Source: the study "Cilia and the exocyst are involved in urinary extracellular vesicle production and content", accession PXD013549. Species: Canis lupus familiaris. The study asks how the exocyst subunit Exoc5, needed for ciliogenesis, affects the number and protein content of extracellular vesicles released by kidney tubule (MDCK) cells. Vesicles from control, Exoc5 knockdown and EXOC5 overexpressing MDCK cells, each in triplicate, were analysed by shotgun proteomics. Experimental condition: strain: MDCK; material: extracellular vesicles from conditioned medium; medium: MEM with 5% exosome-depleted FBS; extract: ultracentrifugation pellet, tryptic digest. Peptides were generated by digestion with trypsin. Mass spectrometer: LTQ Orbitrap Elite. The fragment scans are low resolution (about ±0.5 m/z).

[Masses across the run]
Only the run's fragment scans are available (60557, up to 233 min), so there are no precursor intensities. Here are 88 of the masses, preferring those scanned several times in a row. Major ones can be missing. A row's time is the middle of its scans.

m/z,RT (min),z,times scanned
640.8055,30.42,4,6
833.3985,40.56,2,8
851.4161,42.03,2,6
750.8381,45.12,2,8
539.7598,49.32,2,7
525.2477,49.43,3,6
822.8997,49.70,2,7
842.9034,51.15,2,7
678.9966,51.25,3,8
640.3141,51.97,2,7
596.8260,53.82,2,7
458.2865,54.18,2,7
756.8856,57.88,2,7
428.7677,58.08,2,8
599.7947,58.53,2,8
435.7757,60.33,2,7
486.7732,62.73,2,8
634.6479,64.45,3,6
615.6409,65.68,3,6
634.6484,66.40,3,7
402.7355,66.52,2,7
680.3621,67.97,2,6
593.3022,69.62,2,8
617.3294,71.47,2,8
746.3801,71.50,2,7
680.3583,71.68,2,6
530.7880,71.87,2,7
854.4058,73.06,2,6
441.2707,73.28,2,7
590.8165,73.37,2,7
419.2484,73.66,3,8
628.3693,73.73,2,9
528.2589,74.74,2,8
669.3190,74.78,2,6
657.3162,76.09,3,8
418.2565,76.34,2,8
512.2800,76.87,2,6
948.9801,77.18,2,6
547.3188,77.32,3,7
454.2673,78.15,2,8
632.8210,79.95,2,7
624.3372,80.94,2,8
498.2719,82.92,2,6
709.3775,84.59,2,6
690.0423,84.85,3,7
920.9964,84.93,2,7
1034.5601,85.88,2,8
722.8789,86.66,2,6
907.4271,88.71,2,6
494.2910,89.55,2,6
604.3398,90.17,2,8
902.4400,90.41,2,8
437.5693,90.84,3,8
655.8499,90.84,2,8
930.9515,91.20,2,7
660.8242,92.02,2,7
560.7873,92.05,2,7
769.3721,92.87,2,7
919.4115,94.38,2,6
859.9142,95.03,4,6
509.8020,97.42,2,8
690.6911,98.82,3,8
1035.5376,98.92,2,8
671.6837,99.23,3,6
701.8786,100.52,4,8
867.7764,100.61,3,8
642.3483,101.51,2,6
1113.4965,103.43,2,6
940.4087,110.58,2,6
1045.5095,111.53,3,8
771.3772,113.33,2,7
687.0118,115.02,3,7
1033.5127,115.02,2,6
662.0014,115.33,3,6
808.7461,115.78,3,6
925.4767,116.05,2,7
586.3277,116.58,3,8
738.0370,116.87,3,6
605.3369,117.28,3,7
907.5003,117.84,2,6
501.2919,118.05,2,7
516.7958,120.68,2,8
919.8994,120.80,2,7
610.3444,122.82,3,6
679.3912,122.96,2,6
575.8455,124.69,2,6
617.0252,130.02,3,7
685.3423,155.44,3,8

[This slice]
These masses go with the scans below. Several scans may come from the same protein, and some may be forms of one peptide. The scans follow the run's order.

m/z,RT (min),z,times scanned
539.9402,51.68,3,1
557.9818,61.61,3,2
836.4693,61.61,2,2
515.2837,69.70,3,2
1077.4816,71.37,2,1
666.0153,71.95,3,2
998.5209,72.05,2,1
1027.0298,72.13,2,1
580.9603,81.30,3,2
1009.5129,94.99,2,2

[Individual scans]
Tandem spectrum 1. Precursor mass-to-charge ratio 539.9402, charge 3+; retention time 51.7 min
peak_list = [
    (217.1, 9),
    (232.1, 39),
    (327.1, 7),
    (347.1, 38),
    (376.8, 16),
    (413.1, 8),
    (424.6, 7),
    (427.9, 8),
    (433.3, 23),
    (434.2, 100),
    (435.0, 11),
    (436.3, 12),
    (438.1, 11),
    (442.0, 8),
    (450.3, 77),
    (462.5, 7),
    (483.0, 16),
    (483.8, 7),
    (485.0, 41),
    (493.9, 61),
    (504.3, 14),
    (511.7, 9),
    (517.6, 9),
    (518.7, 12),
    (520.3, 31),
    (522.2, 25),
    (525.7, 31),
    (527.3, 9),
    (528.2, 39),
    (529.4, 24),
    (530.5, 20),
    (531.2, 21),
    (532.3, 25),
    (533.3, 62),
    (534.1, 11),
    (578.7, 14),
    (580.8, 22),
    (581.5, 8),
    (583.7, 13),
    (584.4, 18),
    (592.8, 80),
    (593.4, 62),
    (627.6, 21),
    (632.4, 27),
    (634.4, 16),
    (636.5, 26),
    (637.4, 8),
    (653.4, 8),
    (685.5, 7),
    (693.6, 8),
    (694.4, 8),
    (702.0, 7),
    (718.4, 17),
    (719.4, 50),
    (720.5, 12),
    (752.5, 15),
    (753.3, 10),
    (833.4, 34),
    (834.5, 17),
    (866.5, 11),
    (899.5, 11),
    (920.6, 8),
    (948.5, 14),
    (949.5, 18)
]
Top candidate: KDHSGQVFSVVSN(deam)GR (0.98)
From: Thrombospondin-1 (THBS1, A0A8I3PPU8)
Explained peaks: {"232.1": "y2", "347.1": "y3", "434.2": "y4", "533.3": "y5", "632.4": "y6", "719.4": "y7", "866.5": "y8", "653.4": "b6", "327.1": "b6^2", "376.8": "b7^2", "899.5": "b8", "450.3": "b8^2", "493.9": "b9^2", "592.8": "b11^2", "636.5": "b12^2", "485.0": "b9-H2O^2", "435.0": "y4 13C", "534.1": "y5 13C", "720.5": "y7 13C"}

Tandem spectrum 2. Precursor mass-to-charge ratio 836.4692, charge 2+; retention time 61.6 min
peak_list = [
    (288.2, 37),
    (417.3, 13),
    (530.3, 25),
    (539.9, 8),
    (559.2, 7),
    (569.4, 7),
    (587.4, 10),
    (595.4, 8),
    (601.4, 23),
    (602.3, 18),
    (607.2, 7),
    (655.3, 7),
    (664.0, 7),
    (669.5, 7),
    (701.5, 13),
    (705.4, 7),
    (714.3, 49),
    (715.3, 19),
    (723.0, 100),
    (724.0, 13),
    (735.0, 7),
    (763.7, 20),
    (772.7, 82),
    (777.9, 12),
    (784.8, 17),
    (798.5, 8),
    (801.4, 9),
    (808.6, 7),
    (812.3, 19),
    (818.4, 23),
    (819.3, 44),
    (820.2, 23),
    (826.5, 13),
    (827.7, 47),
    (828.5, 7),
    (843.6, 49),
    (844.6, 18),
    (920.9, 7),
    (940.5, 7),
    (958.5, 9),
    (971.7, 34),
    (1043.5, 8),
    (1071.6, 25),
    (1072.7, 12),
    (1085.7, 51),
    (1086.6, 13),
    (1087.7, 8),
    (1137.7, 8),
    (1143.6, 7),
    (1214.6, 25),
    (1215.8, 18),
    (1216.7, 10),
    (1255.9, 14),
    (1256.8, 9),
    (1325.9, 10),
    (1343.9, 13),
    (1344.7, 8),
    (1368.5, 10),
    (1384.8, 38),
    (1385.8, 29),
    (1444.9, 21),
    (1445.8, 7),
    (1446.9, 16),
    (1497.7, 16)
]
Top candidate: KVTEENKELAIELR (0.99)
From: Thrombospondin-1 (THBS1, A0A8I3PPU8)
Explained peaks: {"288.2": "y2", "417.3": "y3", "530.3": "y4", "601.4": "y5", "843.6": "y7", "971.7": "y8", "1085.7": "y9", "1214.6": "y10", "1343.9": "y11", "1444.9": "y12", "723.0": "y12^2", "772.7": "y13^2", "587.4": "b5", "701.5": "b6", "958.5": "b8", "1071.6": "b9", "1384.8": "b12", "826.5": "y7-NH3", "763.7": "y13-H2O^2", "569.4": "b5-H2O", "940.5": "b8-H2O", "559.2": "a5", "827.7": "p-H2O^2", "844.6": "y7 13C", "1072.7": "b9 13C", "1086.6": "y9 13C", "1215.8": "y10 13C", "1344.7": "y11 13C", "1385.8": "b12 13C", "1445.8": "y12 13C"}

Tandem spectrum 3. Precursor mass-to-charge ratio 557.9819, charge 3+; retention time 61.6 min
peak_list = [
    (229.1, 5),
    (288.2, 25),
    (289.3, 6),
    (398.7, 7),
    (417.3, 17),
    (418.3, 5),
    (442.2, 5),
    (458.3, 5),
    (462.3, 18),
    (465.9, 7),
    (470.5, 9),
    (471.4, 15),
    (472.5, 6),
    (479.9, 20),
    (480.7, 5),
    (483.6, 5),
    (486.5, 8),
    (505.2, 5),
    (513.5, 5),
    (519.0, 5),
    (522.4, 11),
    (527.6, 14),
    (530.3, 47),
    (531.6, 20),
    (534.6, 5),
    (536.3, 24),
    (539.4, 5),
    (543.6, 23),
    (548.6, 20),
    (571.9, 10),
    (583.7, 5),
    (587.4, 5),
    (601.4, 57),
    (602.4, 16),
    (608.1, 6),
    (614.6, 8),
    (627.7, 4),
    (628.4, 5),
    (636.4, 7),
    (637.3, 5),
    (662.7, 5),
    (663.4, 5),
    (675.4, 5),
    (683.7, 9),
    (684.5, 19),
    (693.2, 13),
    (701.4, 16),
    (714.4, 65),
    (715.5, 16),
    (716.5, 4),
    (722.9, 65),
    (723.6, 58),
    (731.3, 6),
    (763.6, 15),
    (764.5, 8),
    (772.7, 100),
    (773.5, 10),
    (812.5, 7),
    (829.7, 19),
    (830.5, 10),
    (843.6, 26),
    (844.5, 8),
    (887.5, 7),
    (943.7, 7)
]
The same neutral mass as scan 2, at another charge and at about the same time. Recurring here: that scan's b6, y2, y3, y4, y5, y7, y12^2 and y13^2.
Top candidate: KVTEENKELAIELR (0.99)
From: Thrombospondin-1 (THBS1, A0A8I3PPU8)
Explained peaks: {"288.2": "y2", "417.3": "y3", "530.3": "y4", "601.4": "y5", "714.4": "y6", "843.6": "y7", "486.5": "y8^2", "543.6": "y9^2", "608.1": "y10^2", "722.9": "y12^2", "772.7": "y13^2", "458.3": "b4", "587.4": "b5", "701.4": "b6", "479.9": "b8^2", "536.3": "b9^2", "571.9": "b10^2", "628.4": "b11^2", "693.2": "b12^2", "462.3": "b12^3", "763.6": "y13-H2O^2", "418.3": "y3 13C", "602.4": "y5 13C", "715.5": "y6 13C", "844.5": "y7 13C"}

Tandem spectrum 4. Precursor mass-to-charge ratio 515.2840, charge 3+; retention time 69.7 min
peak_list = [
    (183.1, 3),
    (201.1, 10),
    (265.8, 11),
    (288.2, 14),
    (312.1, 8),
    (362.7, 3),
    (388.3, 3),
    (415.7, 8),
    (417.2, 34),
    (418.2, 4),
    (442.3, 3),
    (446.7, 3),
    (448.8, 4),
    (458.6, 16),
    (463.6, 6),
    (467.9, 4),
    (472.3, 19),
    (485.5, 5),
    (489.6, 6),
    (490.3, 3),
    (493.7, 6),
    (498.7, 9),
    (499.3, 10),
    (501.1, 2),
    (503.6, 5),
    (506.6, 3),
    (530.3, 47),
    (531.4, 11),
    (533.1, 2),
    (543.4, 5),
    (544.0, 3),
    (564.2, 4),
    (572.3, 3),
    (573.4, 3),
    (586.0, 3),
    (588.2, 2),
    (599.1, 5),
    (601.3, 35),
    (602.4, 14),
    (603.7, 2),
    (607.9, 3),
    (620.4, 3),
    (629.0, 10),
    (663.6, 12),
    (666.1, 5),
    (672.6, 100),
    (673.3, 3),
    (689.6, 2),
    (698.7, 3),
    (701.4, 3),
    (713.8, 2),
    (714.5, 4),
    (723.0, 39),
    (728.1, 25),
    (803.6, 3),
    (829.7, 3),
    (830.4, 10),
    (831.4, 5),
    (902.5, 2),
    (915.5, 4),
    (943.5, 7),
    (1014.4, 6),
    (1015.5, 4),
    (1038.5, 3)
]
Compared with scan 2, this peptide measures about 128.09 Da lighter. Shared peaks include that scan's y2, y3, y4, y5 and y12^2. Shifted by that mass: scan 2's b6 to 573.4 (b5 here), b8 to 830.4 (b7 here), b9 to 943.5 (b8 here).
Top candidate: VTEENKELAIELR (0.99)
From: Thrombospondin-1 (THBS1, A0A8I3PPU8)
Explained peaks: {"288.2": "y2", "417.2": "y3", "530.3": "y4", "265.8": "y4^2", "601.3": "y5", "714.5": "y6", "543.4": "y9^2", "607.9": "y10^2", "672.6": "y11^2", "723.0": "y12^2", "201.1": "b2", "573.4": "b5", "701.4": "b6", "830.4": "b7", "415.7": "b7^2", "943.5": "b8", "472.3": "b8^2", "1014.4": "b9", "564.2": "b10^2", "629.0": "b11^2", "183.1": "b2-H2O", "312.1": "b3-H2O", "498.7": "b9-H2O^2", "418.2": "y3 13C", "531.4": "y4 13C", "602.4": "y5 13C", "831.4": "b7 13C", "1015.5": "b9 13C"}

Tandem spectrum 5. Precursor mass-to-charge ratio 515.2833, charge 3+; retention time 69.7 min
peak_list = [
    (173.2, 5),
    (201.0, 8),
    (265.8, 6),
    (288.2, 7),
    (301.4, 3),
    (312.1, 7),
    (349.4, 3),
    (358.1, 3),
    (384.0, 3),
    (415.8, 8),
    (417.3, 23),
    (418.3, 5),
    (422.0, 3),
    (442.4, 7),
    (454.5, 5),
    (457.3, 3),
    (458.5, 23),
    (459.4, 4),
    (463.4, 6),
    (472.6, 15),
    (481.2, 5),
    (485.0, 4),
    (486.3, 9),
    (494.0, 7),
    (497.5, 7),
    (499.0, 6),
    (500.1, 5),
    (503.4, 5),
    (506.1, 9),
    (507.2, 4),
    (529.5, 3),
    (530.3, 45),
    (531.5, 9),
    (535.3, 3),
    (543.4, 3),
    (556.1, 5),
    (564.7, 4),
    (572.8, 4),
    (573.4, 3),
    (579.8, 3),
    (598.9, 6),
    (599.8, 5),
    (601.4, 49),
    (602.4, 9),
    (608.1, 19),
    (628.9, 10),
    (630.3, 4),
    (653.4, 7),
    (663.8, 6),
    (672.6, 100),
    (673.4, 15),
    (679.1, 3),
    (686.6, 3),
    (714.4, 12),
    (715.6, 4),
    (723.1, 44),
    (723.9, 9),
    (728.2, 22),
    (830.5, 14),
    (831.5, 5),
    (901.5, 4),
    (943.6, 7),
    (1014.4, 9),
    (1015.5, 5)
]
The same precursor as scan 4 and at about the same time. The peaks in common include scan 4's y3, y4, y5, y6, y9^2, y10^2, y11^2 and y12^2.
Top candidate: VTEENKELAIELR (0.99)
From: Thrombospondin-1 (THBS1, A0A8I3PPU8)
Explained peaks: {"288.2": "y2", "417.3": "y3", "530.3": "y4", "601.4": "y5", "714.4": "y6", "486.3": "y8^2", "543.4": "y9^2", "608.1": "y10^2", "672.6": "y11^2", "723.1": "y12^2", "201.0": "b2", "573.4": "b5", "830.5": "b7", "415.8": "b7^2", "943.6": "b8", "472.6": "b8^2", "1014.4": "b9", "628.9": "b11^2", "173.2": "a2", "418.3": "y3 13C", "531.5": "y4 13C", "602.4": "y5 13C", "715.6": "y6 13C", "831.5": "b7 13C", "1015.5": "b9 13C"}

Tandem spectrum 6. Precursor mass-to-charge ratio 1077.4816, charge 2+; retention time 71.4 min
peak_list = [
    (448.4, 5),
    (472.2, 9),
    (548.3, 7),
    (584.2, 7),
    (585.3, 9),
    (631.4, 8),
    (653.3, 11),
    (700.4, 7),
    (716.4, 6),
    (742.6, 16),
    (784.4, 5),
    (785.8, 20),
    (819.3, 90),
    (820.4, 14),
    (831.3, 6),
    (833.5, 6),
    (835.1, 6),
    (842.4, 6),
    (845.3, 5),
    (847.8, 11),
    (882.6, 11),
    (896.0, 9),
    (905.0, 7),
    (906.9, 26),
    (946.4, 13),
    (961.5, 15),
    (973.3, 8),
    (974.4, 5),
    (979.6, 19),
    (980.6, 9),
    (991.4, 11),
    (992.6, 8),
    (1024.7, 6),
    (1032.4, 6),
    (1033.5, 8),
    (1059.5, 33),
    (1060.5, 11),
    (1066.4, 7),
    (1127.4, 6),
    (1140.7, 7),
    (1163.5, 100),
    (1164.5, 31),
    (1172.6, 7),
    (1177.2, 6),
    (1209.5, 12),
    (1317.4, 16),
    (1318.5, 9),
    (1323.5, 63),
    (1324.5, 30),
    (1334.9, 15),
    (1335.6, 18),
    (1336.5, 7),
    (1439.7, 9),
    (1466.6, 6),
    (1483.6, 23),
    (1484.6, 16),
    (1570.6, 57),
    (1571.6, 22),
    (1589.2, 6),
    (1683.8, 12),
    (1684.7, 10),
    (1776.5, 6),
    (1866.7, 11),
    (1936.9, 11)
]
Top candidate: ELVELSC(cam)C(cam)PSC(cam)PSSSTAAAK (0.99)
From: MMS19 nucleotide excision repair protein (MMS19, A0A8I3Q3W9)
Explained peaks: {"548.3": "y6", "819.3": "y9", "979.6": "y10", "1066.4": "y11", "1163.5": "y12", "1323.5": "y13", "1483.6": "y14", "742.6": "y14^2", "1570.6": "y15", "785.8": "y15^2", "1683.8": "y16", "842.4": "y16^2", "906.9": "y17^2", "584.2": "b5", "831.3": "b7", "991.4": "b8", "1335.6": "b11", "1936.9": "b18", "961.5": "y10-H2O", "1466.6": "y14-NH3", "833.5": "y16-H2O^2", "653.3": "b6-H2O", "973.3": "b8-H2O", "1317.4": "b11-H2O", "820.4": "y9 13C", "974.4": "b8-H2O 13C", "980.6": "y10 13C", "992.6": "b8 13C", "1164.5": "y12 13C", "1318.5": "b11-H2O 13C", "1324.5": "y13 13C", "1336.5": "b11 13C", "1484.6": "y14 13C", "1571.6": "y15 13C", "1684.7": "y16 13C"}

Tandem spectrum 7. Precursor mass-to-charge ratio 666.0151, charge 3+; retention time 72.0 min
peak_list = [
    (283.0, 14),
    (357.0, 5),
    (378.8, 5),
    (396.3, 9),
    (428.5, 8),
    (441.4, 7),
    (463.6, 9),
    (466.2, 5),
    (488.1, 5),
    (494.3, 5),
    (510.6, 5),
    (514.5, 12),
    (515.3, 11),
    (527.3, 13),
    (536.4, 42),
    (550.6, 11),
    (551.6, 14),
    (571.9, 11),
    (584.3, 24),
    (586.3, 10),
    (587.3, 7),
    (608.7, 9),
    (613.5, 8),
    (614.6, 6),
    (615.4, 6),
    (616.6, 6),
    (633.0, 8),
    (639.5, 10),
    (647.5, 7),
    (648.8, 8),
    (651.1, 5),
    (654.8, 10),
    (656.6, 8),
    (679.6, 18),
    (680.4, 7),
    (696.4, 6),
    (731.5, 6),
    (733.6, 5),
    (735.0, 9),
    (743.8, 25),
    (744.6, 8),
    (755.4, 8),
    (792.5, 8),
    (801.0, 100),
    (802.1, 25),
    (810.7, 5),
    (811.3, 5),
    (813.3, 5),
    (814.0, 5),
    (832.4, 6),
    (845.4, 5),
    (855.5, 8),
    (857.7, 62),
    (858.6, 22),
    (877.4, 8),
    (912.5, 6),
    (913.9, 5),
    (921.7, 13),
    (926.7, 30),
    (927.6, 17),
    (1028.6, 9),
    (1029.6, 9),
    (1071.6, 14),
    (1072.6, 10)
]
Top candidate: GPQLDQGEAAVAFKPTPNR (0.99)
From: Epidermal growth factor receptor kinase substrate 8 (A0A8C0RTH5)
Explained peaks: {"584.3": "y5", "1029.6": "y9", "586.3": "y11^2", "651.1": "y12^2", "679.6": "y13^2", "743.8": "y14^2", "801.0": "y15^2", "857.7": "y16^2", "921.7": "y17^2", "283.0": "b3", "396.3": "b4", "696.4": "b7", "755.4": "b15^2", "494.3": "b5-NH3"}

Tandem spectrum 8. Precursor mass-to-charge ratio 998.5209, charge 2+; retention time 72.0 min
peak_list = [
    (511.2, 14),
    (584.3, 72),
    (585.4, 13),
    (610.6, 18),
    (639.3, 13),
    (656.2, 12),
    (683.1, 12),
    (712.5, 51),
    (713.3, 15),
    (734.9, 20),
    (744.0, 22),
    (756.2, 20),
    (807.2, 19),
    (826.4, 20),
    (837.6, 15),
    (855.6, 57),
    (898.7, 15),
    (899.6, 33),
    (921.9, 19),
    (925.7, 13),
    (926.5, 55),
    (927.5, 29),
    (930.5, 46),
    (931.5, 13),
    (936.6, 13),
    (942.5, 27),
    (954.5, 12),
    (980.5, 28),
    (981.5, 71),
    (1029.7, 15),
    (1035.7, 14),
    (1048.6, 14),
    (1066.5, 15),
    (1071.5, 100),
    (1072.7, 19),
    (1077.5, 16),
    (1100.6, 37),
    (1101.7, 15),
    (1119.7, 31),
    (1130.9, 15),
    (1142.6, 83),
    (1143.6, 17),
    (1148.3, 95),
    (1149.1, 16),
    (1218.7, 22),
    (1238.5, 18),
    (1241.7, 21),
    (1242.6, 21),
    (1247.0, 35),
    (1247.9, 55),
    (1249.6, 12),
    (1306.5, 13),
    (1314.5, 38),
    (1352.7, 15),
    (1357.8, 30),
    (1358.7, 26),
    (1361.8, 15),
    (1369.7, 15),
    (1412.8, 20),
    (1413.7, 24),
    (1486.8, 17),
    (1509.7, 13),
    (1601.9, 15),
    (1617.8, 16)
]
Top candidate: GPQLDQGEAAVAFKPTPNR (0.99)
From: Epidermal growth factor receptor kinase substrate 8 (A0A8C0RTH5)
Explained peaks: {"584.3": "y5", "712.5": "y6", "930.5": "y8", "1029.7": "y9", "1100.6": "y10", "1357.8": "y13", "511.2": "b5", "639.3": "b6", "1066.5": "b11", "1412.8": "b14", "1509.7": "b15", "1048.6": "b11-H2O", "585.4": "y5 13C", "713.3": "y6 13C", "931.5": "y8 13C", "1101.7": "y10 13C", "1358.7": "y13 13C"}

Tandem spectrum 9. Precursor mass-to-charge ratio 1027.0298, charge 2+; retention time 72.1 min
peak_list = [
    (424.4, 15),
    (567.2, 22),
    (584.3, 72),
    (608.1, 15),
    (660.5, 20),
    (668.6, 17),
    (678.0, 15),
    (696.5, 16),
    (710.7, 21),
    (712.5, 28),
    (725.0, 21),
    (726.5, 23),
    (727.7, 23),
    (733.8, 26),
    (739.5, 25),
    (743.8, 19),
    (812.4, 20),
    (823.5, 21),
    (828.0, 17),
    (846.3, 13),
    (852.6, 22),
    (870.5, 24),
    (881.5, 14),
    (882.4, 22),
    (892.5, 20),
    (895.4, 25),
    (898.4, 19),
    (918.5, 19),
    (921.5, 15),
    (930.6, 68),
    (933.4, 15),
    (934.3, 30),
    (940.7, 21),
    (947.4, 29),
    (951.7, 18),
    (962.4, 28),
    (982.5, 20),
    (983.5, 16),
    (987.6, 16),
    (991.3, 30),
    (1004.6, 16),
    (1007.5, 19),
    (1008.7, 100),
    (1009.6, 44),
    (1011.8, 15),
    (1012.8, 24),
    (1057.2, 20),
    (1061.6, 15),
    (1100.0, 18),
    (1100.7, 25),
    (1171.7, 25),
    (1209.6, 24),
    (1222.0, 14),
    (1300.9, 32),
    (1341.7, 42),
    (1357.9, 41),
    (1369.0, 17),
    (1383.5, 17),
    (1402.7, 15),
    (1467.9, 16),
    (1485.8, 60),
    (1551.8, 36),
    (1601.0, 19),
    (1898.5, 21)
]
Against scan 8, the neutral mass is about 57.02 Da heavier. Shared peaks include that scan's y5, y6, y8, y10 and y13. Moved by the same mass: scan 8's b6 to 696.5.
Top candidate: (cam)-GPQLDQGEAAVAFKPTPNR (0.55); or another sequence or form (0.45)
From: Epidermal growth factor receptor kinase substrate 8 (A0A8C0RTH5), if the peptide is right
Explained peaks: {"584.3": "y5", "712.5": "y6", "930.6": "y8", "1100.7": "y10", "1171.7": "y11", "1300.9": "y12", "1357.9": "y13", "1485.8": "y14", "921.5": "y17^2", "696.5": "b6", "882.4": "b8", "1341.7": "b13", "1007.5": "b10-NH3"}

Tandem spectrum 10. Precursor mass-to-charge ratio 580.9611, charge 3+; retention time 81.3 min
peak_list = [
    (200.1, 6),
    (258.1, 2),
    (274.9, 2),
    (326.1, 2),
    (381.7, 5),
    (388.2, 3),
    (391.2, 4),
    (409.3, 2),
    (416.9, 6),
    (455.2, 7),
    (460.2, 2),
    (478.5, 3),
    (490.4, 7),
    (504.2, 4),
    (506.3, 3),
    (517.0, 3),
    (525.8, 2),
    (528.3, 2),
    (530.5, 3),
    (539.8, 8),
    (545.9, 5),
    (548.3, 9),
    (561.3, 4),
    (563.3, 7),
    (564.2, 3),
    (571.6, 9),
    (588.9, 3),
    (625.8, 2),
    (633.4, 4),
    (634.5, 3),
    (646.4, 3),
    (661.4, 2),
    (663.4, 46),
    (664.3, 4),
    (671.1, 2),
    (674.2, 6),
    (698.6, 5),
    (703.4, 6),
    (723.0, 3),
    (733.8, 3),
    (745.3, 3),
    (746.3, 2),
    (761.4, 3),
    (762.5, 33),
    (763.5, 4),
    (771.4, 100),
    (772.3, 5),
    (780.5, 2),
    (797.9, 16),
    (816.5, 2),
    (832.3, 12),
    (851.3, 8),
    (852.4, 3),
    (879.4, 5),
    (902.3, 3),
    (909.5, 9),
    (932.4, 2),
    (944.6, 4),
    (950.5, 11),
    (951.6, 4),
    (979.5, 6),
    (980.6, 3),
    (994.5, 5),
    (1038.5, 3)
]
Top candidate: AKPPPPDEFVDC(cam)LQK (0.99)
From: Epidermal growth factor receptor kinase substrate 8 (A0A8C0RTH5)
Explained peaks: {"388.2": "y3", "548.3": "y4", "663.4": "y5", "762.5": "y6", "909.5": "y7", "1038.5": "y8", "625.8": "y10^2", "723.0": "y12^2", "771.4": "y13^2", "200.1": "b2", "703.4": "b7", "832.3": "b8", "416.9": "b8^2", "979.5": "b9", "490.4": "b9^2", "539.8": "b10^2", "797.9": "b14^2", "258.1": "y2-NH3", "664.3": "y5 13C", "763.5": "y6 13C", "980.6": "b9 13C"}

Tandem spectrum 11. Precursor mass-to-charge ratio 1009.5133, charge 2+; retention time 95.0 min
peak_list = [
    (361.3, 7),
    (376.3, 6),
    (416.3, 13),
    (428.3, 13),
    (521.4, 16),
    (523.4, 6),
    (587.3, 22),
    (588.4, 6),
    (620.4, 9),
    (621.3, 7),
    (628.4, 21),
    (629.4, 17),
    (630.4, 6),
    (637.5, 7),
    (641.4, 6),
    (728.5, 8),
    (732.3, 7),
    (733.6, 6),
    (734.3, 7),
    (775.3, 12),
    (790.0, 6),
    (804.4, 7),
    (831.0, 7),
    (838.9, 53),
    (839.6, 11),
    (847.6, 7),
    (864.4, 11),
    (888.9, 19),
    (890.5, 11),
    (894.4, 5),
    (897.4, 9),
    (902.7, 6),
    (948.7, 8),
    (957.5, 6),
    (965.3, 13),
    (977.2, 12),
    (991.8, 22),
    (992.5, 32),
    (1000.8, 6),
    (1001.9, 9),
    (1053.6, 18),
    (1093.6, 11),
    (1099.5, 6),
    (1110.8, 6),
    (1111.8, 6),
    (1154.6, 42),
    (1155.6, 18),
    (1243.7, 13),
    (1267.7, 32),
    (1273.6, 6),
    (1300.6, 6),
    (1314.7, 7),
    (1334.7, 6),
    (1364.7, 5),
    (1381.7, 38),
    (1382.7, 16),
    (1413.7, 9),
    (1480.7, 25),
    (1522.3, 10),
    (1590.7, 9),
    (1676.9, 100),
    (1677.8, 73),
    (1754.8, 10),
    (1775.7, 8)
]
Top candidate: QNVPVVNITYDSTPEDVK (0.99)
From: Epidermal growth factor receptor kinase substrate 8 (A0A8C0RTH5)
Explained peaks: {"361.3": "y3", "587.3": "y5", "775.3": "y7", "890.5": "y8", "1053.6": "y9", "1154.6": "y10", "1267.7": "y11", "1381.7": "y12", "1480.7": "y13", "1676.9": "y15", "838.9": "y15^2", "888.9": "y16^2", "637.5": "b6", "864.4": "b8", "1243.7": "b11", "1364.7": "y12-NH3", "521.4": "b5-NH3", "620.4": "b6-NH3", "733.6": "b7-H2O", "734.3": "b7-NH3", "847.6": "b8-NH3", "948.7": "b9-NH3", "1111.8": "b10-NH3", "1413.7": "b13-H2O", "1754.8": "b16-H2O", "1000.8": "p-H2O^2", "588.4": "y5 13C", "1155.6": "y10 13C", "1382.7": "y12 13C", "1677.8": "y15 13C"}

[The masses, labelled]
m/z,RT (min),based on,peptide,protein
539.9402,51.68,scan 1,KDHSGQVFSVVSN(deam)GR,THBS1
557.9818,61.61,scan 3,KVTEENKELAIELR,THBS1
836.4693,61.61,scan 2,KVTEENKELAIELR,THBS1
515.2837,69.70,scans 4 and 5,VTEENKELAIELR,THBS1
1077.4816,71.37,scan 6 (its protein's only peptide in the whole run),ELVELSC(cam)C(cam)PSC(cam)PSSSTAAAK,MMS19 (rests on one peptide)
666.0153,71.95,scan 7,GPQLDQGEAAVAFKPTPNR,Epidermal growth factor receptor kinase substrate 8 (A0A8C0RTH5)
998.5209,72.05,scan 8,GPQLDQGEAAVAFKPTPNR,Epidermal growth factor receptor kinase substrate 8 (A0A8C0RTH5)
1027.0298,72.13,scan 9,(cam)-GPQLDQGEAAVAFKPTPNR (uncertain),"Epidermal growth factor receptor kinase substrate 8 (A0A8C0RTH5), if the peptide is right"
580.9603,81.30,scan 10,AKPPPPDEFVDC(cam)LQK,Epidermal growth factor receptor kinase substrate 8 (A0A8C0RTH5)
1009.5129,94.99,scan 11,QNVPVVNITYDSTPEDVK,Epidermal growth factor receptor kinase substrate 8 (A0A8C0RTH5)

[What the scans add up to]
- Scans 1, 2, 3, 4 and 5: 3 peptides of Thrombospondin-1 (THBS1, A0A8I3PPU8). These scans cover residues 398-412 and 588-601 of its 1458 residues.
- Scans 7, 8, 10 and 11: 3 peptides of Epidermal growth factor receptor kinase substrate 8 (A0A8C0RTH5). These scans cover residues 441-455, 621-639 and 866-883 of its 974 residues. Scan 9 may belong here too.